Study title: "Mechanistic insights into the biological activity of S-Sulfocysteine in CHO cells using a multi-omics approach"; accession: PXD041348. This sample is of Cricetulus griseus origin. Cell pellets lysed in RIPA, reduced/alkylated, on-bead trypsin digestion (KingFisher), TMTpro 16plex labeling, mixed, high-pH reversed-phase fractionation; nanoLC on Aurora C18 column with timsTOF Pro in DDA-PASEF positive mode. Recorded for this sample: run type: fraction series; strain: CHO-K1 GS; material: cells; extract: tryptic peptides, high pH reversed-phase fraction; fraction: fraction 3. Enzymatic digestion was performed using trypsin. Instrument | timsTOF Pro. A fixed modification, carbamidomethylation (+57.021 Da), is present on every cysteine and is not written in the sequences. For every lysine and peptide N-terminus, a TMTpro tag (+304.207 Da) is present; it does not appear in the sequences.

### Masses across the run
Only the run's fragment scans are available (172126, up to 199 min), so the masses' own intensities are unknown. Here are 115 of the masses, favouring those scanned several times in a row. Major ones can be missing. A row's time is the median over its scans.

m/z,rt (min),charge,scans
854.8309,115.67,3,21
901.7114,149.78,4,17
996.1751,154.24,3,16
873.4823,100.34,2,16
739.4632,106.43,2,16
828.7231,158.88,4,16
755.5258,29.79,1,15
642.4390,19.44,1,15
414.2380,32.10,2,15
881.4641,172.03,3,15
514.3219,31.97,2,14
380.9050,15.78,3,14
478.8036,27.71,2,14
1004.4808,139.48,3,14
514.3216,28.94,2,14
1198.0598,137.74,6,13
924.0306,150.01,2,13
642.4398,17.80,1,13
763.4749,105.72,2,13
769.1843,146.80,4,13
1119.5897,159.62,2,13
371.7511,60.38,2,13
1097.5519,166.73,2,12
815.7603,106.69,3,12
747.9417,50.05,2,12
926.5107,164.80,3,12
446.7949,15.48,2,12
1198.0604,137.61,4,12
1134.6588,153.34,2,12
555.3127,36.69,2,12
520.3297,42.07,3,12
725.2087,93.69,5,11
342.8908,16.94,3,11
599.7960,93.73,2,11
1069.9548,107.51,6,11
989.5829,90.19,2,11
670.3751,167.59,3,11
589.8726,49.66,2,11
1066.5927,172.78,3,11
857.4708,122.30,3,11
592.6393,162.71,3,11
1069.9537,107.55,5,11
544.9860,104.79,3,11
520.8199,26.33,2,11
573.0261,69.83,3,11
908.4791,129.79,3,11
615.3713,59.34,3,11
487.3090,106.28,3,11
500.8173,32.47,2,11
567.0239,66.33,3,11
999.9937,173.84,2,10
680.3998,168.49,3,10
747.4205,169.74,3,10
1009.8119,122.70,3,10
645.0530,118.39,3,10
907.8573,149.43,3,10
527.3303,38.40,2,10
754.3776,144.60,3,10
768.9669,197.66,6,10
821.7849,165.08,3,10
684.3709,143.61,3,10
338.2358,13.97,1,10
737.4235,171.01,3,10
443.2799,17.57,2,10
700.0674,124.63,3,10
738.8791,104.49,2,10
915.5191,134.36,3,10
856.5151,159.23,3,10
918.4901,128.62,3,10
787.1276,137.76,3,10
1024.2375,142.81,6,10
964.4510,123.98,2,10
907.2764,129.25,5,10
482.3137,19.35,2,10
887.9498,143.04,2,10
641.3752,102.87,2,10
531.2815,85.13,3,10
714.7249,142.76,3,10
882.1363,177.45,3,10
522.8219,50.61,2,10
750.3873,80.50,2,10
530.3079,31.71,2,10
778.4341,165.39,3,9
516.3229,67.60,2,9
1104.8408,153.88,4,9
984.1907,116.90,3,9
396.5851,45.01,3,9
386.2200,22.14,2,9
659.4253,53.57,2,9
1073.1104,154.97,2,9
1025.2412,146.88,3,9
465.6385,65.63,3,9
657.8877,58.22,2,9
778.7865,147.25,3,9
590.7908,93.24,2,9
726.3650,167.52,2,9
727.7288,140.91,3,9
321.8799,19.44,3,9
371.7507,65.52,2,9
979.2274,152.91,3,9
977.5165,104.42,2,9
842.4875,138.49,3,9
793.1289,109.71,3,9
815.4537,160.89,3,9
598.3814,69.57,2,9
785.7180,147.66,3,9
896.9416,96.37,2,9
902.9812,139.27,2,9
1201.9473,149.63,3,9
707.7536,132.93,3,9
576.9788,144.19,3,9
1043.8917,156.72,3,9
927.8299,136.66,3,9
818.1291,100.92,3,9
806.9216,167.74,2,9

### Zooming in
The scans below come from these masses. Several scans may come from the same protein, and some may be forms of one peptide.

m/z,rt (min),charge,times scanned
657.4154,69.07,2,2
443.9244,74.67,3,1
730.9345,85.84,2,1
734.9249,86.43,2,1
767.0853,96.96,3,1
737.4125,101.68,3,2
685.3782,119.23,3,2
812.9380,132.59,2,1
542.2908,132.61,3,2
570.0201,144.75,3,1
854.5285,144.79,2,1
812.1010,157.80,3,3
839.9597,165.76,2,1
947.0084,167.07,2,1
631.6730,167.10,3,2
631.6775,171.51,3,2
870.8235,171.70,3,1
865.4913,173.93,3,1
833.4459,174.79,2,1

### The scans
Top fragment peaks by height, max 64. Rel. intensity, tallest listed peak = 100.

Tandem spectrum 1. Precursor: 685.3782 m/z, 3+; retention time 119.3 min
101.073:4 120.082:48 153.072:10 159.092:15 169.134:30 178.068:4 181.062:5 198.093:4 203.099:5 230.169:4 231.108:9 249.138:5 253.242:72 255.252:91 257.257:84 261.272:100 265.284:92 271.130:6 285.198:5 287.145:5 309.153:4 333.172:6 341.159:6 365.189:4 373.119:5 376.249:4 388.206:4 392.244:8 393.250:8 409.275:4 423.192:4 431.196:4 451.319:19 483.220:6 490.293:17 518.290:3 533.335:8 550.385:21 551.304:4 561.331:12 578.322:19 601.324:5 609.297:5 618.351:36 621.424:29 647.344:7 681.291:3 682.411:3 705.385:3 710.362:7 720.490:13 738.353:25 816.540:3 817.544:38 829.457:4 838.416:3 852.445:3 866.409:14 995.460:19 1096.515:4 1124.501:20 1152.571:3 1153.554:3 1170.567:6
Peak identities: 451.319 y1, 550.385 y2, 621.424 y3, 720.490 y4, 817.544 y5, 409.275 y5(2+), 392.244 b1, 578.322 b2, 738.353 b3, 866.409 b4, 995.460 b5, 1124.501 b6, 710.362 a3, 838.416 a4, 159.092 immonium W
Rank 1: SWCQEELPVAVK
Estimated probability: 0.99
Protein: Translational activator GCN1-like protein (H671_4g13390, A0A061I4X0)

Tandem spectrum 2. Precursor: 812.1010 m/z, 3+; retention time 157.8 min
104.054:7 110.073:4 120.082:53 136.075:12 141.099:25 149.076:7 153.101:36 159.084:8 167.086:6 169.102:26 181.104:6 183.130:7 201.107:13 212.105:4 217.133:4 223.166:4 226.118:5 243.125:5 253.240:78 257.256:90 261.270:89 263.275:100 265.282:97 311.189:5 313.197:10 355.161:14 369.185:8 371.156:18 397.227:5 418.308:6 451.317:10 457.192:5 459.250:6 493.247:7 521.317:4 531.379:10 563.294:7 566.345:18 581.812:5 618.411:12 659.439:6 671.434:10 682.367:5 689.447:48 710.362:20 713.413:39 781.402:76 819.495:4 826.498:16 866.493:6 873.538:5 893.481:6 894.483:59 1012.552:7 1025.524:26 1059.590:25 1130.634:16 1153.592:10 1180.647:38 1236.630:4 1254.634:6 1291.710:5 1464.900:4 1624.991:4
Peak identities: 451.317 y1, 566.345 y2, 713.413 y3, 826.498 y4, 1012.552 y6, 1180.647 y8, 563.294 b2, 710.362 b3, 781.402 b4, 894.483 b5, 1025.524 b6, 1153.592 b7, 1254.634 b8, 1236.630 b8-18, 682.367 a3, 866.493 a5, 226.118 int PAG, 355.161 int PAGE, 104.054 immonium M, 120.082 immonium F
Rank 1: EEFAIMQTPAGELFDK
Estimated probability: 0.99
Protein: Translational activator GCN1-like protein (H671_4g13390, A0A061I4X0)

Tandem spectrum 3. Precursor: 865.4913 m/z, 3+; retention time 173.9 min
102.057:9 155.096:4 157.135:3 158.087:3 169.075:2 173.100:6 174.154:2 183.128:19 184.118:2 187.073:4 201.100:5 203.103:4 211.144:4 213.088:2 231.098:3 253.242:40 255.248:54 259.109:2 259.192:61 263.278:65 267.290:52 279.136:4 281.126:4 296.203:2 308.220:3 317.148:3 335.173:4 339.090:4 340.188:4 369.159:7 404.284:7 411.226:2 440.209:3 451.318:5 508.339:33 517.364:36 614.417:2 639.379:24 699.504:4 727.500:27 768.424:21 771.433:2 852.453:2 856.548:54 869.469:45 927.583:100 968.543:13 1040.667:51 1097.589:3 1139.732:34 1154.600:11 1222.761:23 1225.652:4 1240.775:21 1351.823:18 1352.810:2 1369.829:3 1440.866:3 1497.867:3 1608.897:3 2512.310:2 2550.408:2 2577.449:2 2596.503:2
Peak identities: 451.318 y1, 508.339 y2, 639.379 y3, 768.424 y4, 869.469 y5, 968.543 y6, 1097.589 y7, 1154.600 y8, 1225.652 y9, 404.284 b1, 517.364 b2, 614.417 b3, 727.500 b4, 856.548 b5, 927.583 b6, 1040.667 b7, 1139.732 b8, 1240.775 b9, 1369.829 b10, 1440.866 b11, 1497.867 b12, 852.453 y5-17, 1222.761 b9-18, 1351.823 b10-18, 1608.897 b13-18, 699.504 a4, 203.103 int TE-28, 211.144 int LP, 213.088 int TE-18, 231.098 int TE, 340.188 int PLE
Rank 1: VLPLEALVTEAGEVTEMGK
Estimated probability: 0.99
Protein: Translational activator GCN1-like protein (H671_4g13390, A0A061I4X0)

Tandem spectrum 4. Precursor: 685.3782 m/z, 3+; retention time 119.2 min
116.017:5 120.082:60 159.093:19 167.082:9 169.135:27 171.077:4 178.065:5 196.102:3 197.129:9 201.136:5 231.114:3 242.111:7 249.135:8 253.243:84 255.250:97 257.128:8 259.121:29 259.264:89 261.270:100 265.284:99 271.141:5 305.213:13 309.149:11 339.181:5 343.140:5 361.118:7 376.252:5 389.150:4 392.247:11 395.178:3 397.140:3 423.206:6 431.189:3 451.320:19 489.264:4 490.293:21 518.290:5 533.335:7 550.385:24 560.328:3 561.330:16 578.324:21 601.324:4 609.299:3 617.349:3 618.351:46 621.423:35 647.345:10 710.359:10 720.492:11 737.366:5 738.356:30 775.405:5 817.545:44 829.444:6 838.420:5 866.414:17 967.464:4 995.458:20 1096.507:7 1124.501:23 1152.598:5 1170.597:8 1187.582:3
Same precursor as scan 1 and at about the same time. Shared peaks include scan 1's b4, b5, b6, y1, y2, y3, y4 and y5.
Peak identities: 451.320 y1, 550.385 y2, 621.423 y3, 720.492 y4, 817.545 y5, 392.247 b1, 578.324 b2, 738.356 b3, 866.414 b4, 995.458 b5, 1124.501 b6, 710.359 a3, 838.420 a4, 967.464 a5, 1096.507 a6, 159.093 immonium W, 305.213 cleaved tag
Rank 1: SWCQEELPVAVK
Estimated probability: 0.99
Protein: Translational activator GCN1-like protein (H671_4g13390, A0A061I4X0)

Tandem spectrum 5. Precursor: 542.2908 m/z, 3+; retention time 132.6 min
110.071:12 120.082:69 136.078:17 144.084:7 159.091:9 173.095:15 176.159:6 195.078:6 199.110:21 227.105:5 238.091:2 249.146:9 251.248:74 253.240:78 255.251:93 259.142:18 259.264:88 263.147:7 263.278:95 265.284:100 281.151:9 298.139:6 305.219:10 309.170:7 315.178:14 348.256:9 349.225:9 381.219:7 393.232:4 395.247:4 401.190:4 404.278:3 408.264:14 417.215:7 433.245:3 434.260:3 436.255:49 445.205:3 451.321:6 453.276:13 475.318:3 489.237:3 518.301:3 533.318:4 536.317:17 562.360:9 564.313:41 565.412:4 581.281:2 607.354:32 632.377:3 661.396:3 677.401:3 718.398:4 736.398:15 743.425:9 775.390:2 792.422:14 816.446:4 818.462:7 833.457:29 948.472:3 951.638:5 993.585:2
Peak identities: 536.317 y4, 607.354 y5, 736.398 y6, 833.457 y7, 948.472 y8, 436.255 b1, 564.313 b2, 677.401 b3, 792.422 b4, 259.142 y2-17, 518.301 y4-18, 718.398 y6-18, 775.390 b4-17, 408.264 a1, 298.139 int PEA, 433.245 int AFIT, 445.205 int PEAF, 120.082 immonium F
Rank 1: MQIDPEAFITR
Estimated probability: 0.99
Protein: Translational activator GCN1-like protein (H671_4g13390, A0A061I4X0)

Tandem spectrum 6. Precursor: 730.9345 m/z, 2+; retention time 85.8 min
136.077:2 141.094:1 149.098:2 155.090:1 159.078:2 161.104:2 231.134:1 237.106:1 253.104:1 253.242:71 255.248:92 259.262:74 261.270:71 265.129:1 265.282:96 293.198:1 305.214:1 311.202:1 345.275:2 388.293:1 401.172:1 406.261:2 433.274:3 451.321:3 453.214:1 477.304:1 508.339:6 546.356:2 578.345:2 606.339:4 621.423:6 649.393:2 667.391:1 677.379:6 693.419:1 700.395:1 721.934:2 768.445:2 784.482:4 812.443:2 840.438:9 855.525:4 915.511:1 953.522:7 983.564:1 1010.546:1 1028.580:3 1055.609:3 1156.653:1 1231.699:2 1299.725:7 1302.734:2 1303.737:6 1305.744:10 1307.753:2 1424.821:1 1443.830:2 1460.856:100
Peak identities: 451.321 y1, 667.391 y3, 768.445 y4, 915.511 y5, 1028.580 y6, 433.274 b1, 546.356 b2, 693.419 b3, 1010.546 b6, 649.393 y3-18, 721.934 precursor-18(2+), 1460.856 precursor, 305.214 cleaved tag
Rank 1: QIFTSEK
Estimated probability: 0.90
Protein: Translational activator GCN1-like protein (H671_4g13390, A0A061I4X0)

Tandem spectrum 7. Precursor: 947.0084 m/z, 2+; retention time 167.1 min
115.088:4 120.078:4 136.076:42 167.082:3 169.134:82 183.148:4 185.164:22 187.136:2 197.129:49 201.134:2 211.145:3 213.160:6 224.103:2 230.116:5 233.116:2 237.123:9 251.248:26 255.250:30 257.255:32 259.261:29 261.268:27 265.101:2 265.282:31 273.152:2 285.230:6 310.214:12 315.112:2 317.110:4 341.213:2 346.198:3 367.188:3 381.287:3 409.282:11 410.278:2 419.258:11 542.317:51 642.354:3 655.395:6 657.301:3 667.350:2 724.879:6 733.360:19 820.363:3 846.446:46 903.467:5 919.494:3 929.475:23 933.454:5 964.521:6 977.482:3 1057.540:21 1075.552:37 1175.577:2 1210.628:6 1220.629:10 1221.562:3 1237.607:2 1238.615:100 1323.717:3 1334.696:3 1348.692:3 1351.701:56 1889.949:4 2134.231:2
Peak identities: 233.116 y2, 346.198 y3, 542.317 y5, 655.395 y6, 419.258 b1, 733.360 b4, 846.446 b5, 1075.552 b7, 1238.615 b8, 1351.701 b9, 929.475 b6-18, 1057.540 b7-18, 1210.628 a8, 169.134 int PV-28, 183.148 int IP-28, 185.164 int VL-28, 197.129 int PV, 211.145 int IP, 213.160 int VL, 310.214 int IPV, 315.112 int PCG, 409.282 int PVLV, 657.301 int PCGLTQ, 136.076 immonium Y
Rank 1: NPCGLTQYIPVLVD
Estimated probability: 0.99
Protein: Translational activator GCN1-like protein (H671_4g13390, A0A061I4X0)

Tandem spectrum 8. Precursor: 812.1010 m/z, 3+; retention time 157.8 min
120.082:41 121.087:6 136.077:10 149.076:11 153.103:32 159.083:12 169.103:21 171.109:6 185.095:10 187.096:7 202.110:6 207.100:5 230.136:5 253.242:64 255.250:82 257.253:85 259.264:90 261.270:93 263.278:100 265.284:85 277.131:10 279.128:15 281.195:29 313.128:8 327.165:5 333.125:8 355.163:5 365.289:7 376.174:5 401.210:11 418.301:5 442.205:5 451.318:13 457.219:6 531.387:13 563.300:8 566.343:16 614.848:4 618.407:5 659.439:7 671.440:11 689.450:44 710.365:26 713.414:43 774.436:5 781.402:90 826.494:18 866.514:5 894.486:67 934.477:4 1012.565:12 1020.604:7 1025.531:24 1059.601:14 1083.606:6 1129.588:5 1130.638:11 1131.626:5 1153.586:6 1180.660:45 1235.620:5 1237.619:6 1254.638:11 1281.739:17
The same precursor as scan 2 and at about the same time. The peaks in common include scan 2's b7, b8, y1, y2, y3, y4, y6 and y8.
Peak identities: 451.318 y1, 566.343 y2, 713.414 y3, 826.494 y4, 1012.565 y6, 1083.606 y7, 1180.660 y8, 563.300 b2, 710.365 b3, 781.402 b4, 894.486 b5, 1025.531 b6, 1153.586 b7, 1254.638 b8, 1237.619 b8-17, 327.165 int QTP, 355.163 int PAGE, 120.082 immonium F, 121.087 immonium F iso1
Rank 1: EEFAIMQTPAGELFDK
Estimated probability: 0.99
Protein: Translational activator GCN1-like protein (H671_4g13390, A0A061I4X0)

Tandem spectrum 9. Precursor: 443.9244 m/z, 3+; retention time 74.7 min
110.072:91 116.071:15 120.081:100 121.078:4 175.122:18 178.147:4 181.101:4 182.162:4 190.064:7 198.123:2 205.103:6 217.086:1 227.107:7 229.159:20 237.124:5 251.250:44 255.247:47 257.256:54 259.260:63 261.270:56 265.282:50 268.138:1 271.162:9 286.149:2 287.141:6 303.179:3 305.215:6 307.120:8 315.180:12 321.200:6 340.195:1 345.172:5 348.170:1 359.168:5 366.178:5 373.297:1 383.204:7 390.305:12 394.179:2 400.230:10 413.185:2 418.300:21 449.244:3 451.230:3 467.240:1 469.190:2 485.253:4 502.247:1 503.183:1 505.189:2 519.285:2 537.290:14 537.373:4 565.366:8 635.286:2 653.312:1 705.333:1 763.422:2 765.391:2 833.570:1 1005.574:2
Peak identities: 175.122 y1, 303.179 y2, 400.230 y3, 537.290 y4, 765.391 y6, 383.204 y6(2+), 418.300 b1, 565.366 b2, 286.149 y2-17, 635.286 y5-17, 390.305 a1, 537.373 a2, 366.178 int LDH, 110.072 immonium H, 120.081 immonium F, 305.215 cleaved tag
Rank 1: LFLDHPQR
Estimated probability: 0.99
Protein: Translational activator GCN1-like protein (H671_4g13390, A0A061I4X0)

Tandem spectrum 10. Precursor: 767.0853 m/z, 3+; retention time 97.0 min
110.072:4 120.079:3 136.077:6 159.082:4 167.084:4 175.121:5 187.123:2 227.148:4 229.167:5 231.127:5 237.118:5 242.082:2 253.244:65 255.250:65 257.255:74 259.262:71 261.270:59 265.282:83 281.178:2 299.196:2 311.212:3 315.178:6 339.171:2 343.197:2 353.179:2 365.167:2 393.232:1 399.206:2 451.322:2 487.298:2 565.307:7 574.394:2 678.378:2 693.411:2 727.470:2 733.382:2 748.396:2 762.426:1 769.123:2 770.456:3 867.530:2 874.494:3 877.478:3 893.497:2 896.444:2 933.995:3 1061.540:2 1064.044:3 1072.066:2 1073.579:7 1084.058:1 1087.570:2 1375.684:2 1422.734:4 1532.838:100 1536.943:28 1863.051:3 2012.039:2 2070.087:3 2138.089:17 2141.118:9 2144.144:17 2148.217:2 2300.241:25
Peak identities: 175.121 y1, 487.298 y4, 565.307 b2, 678.378 b3, 877.478 b5, 2012.039 b12, 933.995 b11-17(2+)
Rank 1: EMLQAQMDKEAQIR
Estimated probability: 0.90
Protein: Translational activator GCN1-like protein (H671_4g13390, A0A061I4X0)

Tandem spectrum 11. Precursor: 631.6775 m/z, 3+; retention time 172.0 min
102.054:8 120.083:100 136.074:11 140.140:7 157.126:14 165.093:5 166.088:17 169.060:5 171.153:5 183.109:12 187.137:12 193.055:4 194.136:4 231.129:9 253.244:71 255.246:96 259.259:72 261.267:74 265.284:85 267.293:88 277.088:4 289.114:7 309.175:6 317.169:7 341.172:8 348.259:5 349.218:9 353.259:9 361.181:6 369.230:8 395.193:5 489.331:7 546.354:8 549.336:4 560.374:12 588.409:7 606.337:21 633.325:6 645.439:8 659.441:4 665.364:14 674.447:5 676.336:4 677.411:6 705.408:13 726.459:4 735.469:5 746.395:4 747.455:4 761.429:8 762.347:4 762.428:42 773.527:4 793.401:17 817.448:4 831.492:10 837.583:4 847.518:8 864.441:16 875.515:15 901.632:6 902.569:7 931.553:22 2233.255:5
Peak identities: 746.395 y6, 549.336 b2, 793.401 b4, 864.441 b5, 606.337 y11-18(2+), 102.054 immonium E
Rank 1: LMDEAVLALCNLAR
Estimated probability: 0.90
Protein: Translational activator GCN1-like protein (H671_4g13390, A0A061I4X0)

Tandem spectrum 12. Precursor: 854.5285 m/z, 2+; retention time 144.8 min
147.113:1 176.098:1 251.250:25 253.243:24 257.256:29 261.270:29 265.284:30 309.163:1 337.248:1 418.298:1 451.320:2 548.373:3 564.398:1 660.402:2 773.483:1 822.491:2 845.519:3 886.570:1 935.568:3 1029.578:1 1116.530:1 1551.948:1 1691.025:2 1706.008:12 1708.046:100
Peak identities: 451.320 y1, 564.398 y2, 822.491 y4, 935.568 y5, 418.298 b1, 660.402 b4, 773.483 b5, 886.570 b6, 845.519 precursor-18(2+), 1708.046 precursor
Rank 1: LANGLLEELK
Estimated probability: 0.90
Protein: Translational activator GCN1-like protein (H671_4g13390, A0A061I4X0)

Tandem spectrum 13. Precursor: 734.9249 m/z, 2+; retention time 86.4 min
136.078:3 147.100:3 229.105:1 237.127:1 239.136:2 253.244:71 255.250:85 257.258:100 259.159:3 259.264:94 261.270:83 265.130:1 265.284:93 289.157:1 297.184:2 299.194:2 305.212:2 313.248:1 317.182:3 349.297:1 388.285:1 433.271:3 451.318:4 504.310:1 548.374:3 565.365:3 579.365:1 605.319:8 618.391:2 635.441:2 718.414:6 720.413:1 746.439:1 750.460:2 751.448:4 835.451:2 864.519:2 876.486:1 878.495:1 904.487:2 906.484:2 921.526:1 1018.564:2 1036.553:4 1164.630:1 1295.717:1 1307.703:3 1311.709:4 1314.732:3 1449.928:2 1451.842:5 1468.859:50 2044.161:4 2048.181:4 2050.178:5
Peak identities: 451.318 y1, 565.365 y2, 751.448 y3, 864.519 y4, 433.271 b1, 605.319 b3, 718.414 b4, 904.487 b5, 1018.564 y6-18, 876.486 a5, 305.212 cleaved tag
Rank 1: QGDIWNK
Estimated probability: 0.70
Protein: Translational activator GCN1-like protein (H671_4g13390, A0A061I4X0), if the peptide is right

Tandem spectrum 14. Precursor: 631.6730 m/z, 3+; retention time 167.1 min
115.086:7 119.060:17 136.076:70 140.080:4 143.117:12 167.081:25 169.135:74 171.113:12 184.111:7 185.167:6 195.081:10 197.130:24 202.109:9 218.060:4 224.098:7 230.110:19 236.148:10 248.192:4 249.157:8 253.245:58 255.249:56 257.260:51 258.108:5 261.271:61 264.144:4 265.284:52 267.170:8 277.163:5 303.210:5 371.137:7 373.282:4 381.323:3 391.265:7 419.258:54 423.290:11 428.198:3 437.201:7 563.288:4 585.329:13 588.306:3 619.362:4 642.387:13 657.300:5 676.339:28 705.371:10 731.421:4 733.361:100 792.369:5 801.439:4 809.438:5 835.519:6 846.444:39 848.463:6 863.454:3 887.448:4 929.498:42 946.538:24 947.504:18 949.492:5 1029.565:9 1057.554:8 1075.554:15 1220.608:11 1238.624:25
The same neutral mass as scan 7, at another charge and at about the same time. Shared peaks include scan 7's b1, b4, b5, b7 and b8.
Peak identities: 946.538 y8, 419.258 b1, 676.339 b3, 733.361 b4, 846.444 b5, 947.504 b6, 1075.554 b7, 1238.624 b8, 1029.565 y9-18, 929.498 b6-18, 1057.554 b7-18, 1220.608 b8-18, 391.265 a1, 705.371 a4, 428.198 int PCGL, 657.300 int PCGLTQ, 136.076 immonium Y
Rank 1: NPCGLTQYIPVLVD
Estimated probability: 0.99
Protein: Translational activator GCN1-like protein (H671_4g13390, A0A061I4X0)

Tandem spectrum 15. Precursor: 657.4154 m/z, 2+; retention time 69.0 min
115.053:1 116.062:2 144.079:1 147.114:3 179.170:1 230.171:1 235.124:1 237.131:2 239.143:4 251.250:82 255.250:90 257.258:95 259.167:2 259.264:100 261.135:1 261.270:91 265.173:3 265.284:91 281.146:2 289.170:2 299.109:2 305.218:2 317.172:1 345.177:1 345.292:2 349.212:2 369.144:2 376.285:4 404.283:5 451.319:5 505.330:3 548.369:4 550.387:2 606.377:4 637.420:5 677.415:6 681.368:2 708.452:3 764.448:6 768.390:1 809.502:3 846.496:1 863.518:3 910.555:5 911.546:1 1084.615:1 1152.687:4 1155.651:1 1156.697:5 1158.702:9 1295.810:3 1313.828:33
Peak identities: 451.319 y1, 550.387 y2, 637.420 y3, 708.452 y4, 809.502 y5, 910.555 y6, 404.283 b1, 505.330 b2, 606.377 b3, 677.415 b4, 764.448 b5, 863.518 b6, 376.285 a1, 1313.828 precursor
Rank 1: VTTASVK
Estimated probability: 0.90
Protein: Translational activator GCN1-like protein (H671_4g13390, A0A061I4X0)

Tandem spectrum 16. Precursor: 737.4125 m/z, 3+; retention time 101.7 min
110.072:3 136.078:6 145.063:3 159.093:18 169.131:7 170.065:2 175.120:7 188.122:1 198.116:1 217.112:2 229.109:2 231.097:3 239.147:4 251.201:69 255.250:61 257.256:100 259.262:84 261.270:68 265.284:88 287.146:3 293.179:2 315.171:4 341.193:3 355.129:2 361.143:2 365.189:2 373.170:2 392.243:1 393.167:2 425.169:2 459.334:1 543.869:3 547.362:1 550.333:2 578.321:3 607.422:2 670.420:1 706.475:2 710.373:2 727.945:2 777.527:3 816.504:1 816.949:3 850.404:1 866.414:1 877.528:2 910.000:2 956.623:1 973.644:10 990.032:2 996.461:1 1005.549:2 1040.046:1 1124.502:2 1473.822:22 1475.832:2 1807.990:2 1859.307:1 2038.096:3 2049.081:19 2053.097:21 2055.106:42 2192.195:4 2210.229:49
Relative to scan 1, this peptide measures about 156.10 Da heavier. Recurring here: that scan's b1, b2, b4 and b6. Moved by the same mass: that scan's y1 to 607.422 (y2 here), y3 to 777.527 (y4 here), y5 to 973.644 (y6 here).
Peak identities: 175.120 y1, 607.422 y2, 777.527 y4, 973.644 y6, 543.869 y7(2+), 816.949 y11(2+), 910.000 y12(2+), 392.243 b1, 578.321 b2, 866.414 b4, 1124.502 b6, 956.623 y6-17, 727.945 y10-18(2+), 550.333 a2, 710.373 a3, 2210.229 precursor, 159.093 immonium W
Rank 1: SWCQEELPVAVKR
Estimated probability: 0.90
Protein: Translational activator GCN1-like protein (H671_4g13390, A0A061I4X0)

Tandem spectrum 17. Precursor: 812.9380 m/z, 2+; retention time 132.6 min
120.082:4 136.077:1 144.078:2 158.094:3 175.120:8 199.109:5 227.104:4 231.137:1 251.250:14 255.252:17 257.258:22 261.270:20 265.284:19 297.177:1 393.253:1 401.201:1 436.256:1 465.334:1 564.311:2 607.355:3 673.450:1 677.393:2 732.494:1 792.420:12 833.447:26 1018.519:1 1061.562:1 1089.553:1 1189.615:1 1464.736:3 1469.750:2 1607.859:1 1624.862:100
Same neutral mass as scan 5, at another charge and at about the same time. Shared peaks include that scan's b1, b2, b3, b4, y5 and y7.
Peak identities: 175.120 y1, 607.355 y5, 833.447 y7, 1061.562 y9, 1189.615 y10, 436.256 b1, 564.311 b2, 677.393 b3, 792.420 b4, 1018.519 b6, 1089.553 b7, 158.094 y1-17, 1624.862 precursor, 120.082 immonium F
Rank 1: MQIDPEAFITR
Estimated probability: 0.99
Protein: Translational activator GCN1-like protein (H671_4g13390, A0A061I4X0)

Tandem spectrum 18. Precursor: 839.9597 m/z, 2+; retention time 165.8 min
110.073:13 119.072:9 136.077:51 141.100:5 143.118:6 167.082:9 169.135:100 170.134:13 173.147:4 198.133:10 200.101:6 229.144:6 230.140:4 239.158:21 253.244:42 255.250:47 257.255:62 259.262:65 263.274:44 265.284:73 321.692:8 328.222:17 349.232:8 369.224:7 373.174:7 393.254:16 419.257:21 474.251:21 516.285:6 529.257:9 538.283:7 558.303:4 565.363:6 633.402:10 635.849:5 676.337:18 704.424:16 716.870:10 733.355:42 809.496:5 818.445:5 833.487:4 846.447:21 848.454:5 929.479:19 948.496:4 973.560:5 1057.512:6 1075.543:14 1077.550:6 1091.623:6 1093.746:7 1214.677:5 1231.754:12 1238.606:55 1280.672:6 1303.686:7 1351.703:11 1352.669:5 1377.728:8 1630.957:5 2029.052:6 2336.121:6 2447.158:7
Relative to scan 14, the neutral mass is about 214.09 Da lighter. Recurring here: scan 14's b1, b3, b4, b5, b7 and b8.
Peak identities: 328.222 y3, 833.487 y7, 419.257 b1, 676.337 b3, 733.355 b4, 846.447 b5, 1075.543 b7, 1238.606 b8, 1351.703 b9, 929.479 b6-18, 818.445 a5, 136.077 immonium Y
Rank 1: NPCGLTQYIPVL
Estimated probability: 0.99
Protein: Translational activator GCN1-like protein (H671_4g13390, A0A061I4X0)

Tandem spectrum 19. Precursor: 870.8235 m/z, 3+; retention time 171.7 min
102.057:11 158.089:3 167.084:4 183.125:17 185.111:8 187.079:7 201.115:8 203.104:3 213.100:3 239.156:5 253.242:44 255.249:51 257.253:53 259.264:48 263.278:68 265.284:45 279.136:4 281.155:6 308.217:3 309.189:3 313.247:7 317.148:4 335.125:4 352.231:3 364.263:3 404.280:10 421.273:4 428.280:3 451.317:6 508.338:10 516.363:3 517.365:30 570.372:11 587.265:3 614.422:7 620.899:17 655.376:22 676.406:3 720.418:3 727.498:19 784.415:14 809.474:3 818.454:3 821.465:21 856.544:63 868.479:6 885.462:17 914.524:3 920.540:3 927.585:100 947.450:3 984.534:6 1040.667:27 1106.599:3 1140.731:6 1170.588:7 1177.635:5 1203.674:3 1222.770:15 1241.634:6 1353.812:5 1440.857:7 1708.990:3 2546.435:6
Relative to scan 3, the neutral mass is about 16.00 Da heavier. The peaks in common include scan 3's b3, b4, b5, b6, b7, b11, y1 and y2. Shifted by that mass: scan 3's y3 to 655.376, y4 to 784.415, y5 to 885.462, y6 to 984.534, y8 to 1170.588.
Peak identities: 451.317 y1, 508.338 y2, 655.376 y3, 784.415 y4, 885.462 y5, 984.534 y6, 1170.588 y8, 1241.634 y9, 404.280 b1, 517.365 b2, 614.422 b3, 727.498 b4, 856.544 b5, 927.585 b6, 1040.667 b7, 1440.857 b11, 720.418 y4-64, 821.465 y5-64, 920.540 y6-64, 1106.599 y8-64, 1177.635 y9-64, 1222.770 b9-18
Rank 1: VLPLEALVTEAGEVTEM(ox)GK
Estimated probability: 0.99
Protein: Translational activator GCN1-like protein (H671_4g13390, A0A061I4X0)

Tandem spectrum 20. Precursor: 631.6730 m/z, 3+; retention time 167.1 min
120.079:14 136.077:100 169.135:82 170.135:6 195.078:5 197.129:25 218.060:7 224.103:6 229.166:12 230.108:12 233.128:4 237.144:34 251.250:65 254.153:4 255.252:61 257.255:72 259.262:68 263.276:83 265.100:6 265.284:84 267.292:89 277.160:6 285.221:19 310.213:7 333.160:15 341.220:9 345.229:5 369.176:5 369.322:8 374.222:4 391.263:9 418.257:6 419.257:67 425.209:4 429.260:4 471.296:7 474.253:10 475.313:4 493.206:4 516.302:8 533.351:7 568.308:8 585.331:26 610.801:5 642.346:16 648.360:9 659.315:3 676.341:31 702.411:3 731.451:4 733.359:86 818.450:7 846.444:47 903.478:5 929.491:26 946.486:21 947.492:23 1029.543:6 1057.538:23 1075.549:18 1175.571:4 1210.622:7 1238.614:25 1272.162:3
The same precursor as scan 14 and at about the same time. Shared peaks include that scan's b1, b3, b4, b5, b6, b7 and b8.
Peak identities: 419.257 b1, 676.341 b3, 733.359 b4, 846.444 b5, 947.492 b6, 1075.549 b7, 1238.614 b8, 659.315 b3-17, 929.491 b6-18, 1057.538 b7-18, 391.263 a1, 818.450 a5, 1210.622 a8, 310.213 int IPV, 136.077 immonium Y
Rank 1: NPCGLTQYIPVLVD
Estimated probability: 0.99
Protein: Translational activator GCN1-like protein (H671_4g13390, A0A061I4X0)

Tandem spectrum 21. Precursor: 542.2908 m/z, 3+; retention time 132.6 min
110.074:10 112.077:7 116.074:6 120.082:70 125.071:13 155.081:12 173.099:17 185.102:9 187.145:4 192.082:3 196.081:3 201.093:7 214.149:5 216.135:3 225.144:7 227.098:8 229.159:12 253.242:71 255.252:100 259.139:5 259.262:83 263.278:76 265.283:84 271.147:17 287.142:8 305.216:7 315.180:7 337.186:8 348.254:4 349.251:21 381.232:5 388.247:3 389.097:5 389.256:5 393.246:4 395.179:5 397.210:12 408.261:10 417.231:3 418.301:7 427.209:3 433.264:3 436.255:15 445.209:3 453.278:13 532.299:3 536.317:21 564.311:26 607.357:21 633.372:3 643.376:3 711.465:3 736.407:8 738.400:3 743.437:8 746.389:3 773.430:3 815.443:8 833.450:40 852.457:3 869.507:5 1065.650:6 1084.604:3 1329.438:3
Same precursor as scan 5 and at about the same time. Shared peaks include that scan's b1, b2, y4, y5, y6 and y7.
Peak identities: 389.256 y3, 536.317 y4, 607.357 y5, 736.407 y6, 833.450 y7, 417.231 y7(2+), 397.210 y10(3+), 436.255 b1, 564.311 b2, 259.139 y2-17, 815.443 y7-18, 408.261 a1, 445.209 int PEAF, 120.082 immonium F, 305.216 cleaved tag
Rank 1: MQIDPEAFITR
Estimated probability: 0.99
Protein: Translational activator GCN1-like protein (H671_4g13390, A0A061I4X0)

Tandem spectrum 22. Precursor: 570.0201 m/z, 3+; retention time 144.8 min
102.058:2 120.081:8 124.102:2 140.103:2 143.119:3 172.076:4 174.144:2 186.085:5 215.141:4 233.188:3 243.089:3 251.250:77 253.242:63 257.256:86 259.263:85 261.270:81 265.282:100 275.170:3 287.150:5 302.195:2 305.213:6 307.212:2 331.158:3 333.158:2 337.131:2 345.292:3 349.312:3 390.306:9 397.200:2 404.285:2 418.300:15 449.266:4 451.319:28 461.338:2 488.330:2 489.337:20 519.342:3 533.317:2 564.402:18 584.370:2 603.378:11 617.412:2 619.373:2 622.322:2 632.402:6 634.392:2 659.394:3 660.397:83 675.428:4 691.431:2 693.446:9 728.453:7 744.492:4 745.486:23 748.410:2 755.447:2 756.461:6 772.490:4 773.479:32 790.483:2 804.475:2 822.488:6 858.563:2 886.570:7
Same neutral mass as scan 12, in a different charge state and at about the same time. The peaks in common include that scan's b1, b4, b5, b6, y1, y2 and y4.
Peak identities: 451.319 y1, 564.402 y2, 693.446 y3, 822.488 y4, 418.300 b1, 489.337 b2, 603.378 b3, 660.397 b4, 773.479 b5, 886.570 b6, 675.428 y3-18, 804.475 y4-18, 756.461 b5-17, 390.306 a1, 461.338 a2, 632.402 a4, 745.486 a5, 305.213 cleaved tag
Rank 1: LANGLLEELK
Estimated probability: 0.99
Protein: Translational activator GCN1-like protein (H671_4g13390, A0A061I4X0)

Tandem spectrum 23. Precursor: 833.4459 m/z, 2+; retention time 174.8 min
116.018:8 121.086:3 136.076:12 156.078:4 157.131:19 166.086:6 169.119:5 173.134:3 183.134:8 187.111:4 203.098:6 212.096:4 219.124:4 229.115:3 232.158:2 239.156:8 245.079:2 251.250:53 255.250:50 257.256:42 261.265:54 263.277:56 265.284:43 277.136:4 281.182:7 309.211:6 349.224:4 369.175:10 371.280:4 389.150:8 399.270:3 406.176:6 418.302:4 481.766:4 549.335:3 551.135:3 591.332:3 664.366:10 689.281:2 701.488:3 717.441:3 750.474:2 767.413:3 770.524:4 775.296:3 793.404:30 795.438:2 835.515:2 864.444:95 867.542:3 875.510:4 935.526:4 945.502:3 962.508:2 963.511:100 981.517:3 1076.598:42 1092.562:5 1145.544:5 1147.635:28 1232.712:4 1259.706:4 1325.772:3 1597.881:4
Against scan 11, the neutral mass is about 227.13 Da lighter. Recurring here: that scan's b2, b4 and b5.
Peak identities: 406.176 y3, 418.302 b1, 549.335 b2, 664.366 b3, 793.404 b4, 864.444 b5, 963.511 b6, 1076.598 b7, 1147.635 b8, 229.115 y2-17, 389.150 y3-17, 945.502 b6-18
Rank 1: LMDEAVLALCNL
Estimated probability: 0.99
Protein: Translational activator GCN1-like protein (H671_4g13390, A0A061I4X0)

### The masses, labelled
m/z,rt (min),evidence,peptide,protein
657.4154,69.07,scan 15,VTTASVK,Translational activator GCN1-like protein (A0A061I4X0)
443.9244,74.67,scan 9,LFLDHPQR,Translational activator GCN1-like protein (A0A061I4X0)
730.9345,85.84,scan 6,QIFTSEK,Translational activator GCN1-like protein (A0A061I4X0)
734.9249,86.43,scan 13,QGDIWNK (uncertain),"Translational activator GCN1-like protein (A0A061I4X0), if the peptide is right"
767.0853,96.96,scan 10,EMLQAQMDKEAQIR,Translational activator GCN1-like protein (A0A061I4X0)
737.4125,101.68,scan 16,SWCQEELPVAVKR,Translational activator GCN1-like protein (A0A061I4X0)
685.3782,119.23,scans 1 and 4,SWCQEELPVAVK,Translational activator GCN1-like protein (A0A061I4X0)
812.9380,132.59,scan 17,MQIDPEAFITR,Translational activator GCN1-like protein (A0A061I4X0)
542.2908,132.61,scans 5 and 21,MQIDPEAFITR,Translational activator GCN1-like protein (A0A061I4X0)
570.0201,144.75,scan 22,LANGLLEELK,Translational activator GCN1-like protein (A0A061I4X0)
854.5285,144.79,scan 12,LANGLLEELK,Translational activator GCN1-like protein (A0A061I4X0)
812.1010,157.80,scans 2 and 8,EEFAIMQTPAGELFDK,Translational activator GCN1-like protein (A0A061I4X0)
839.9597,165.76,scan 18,NPCGLTQYIPVL,Translational activator GCN1-like protein (A0A061I4X0)
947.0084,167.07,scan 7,NPCGLTQYIPVLVD,Translational activator GCN1-like protein (A0A061I4X0)
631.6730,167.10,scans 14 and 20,NPCGLTQYIPVLVD,Translational activator GCN1-like protein (A0A061I4X0)
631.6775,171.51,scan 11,LMDEAVLALCNLAR,Translational activator GCN1-like protein (A0A061I4X0)
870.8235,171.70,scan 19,VLPLEALVTEAGEVTEM(ox)GK,Translational activator GCN1-like protein (A0A061I4X0)
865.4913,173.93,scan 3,VLPLEALVTEAGEVTEMGK,Translational activator GCN1-like protein (A0A061I4X0)
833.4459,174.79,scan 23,LMDEAVLALCNL,Translational activator GCN1-like protein (A0A061I4X0)

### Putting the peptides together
- Scans 1, 2, 3, 4, 5, 6, 7, 8, 9, 10, 11, 12, 14, 15, 16, 17, 18, 19, 20, 21, 22 and 23: 14 peptides of Translational activator GCN1-like protein (H671_4g13390, A0A061I4X0). These scans cover residues 152-158, 458-471, 667-673, 693-700, 744-753, 761-779, 838-848, 905-920, 971-984, 1008-1021 and 1076-1088 of its 2654 residues. Scan 13 may belong here too.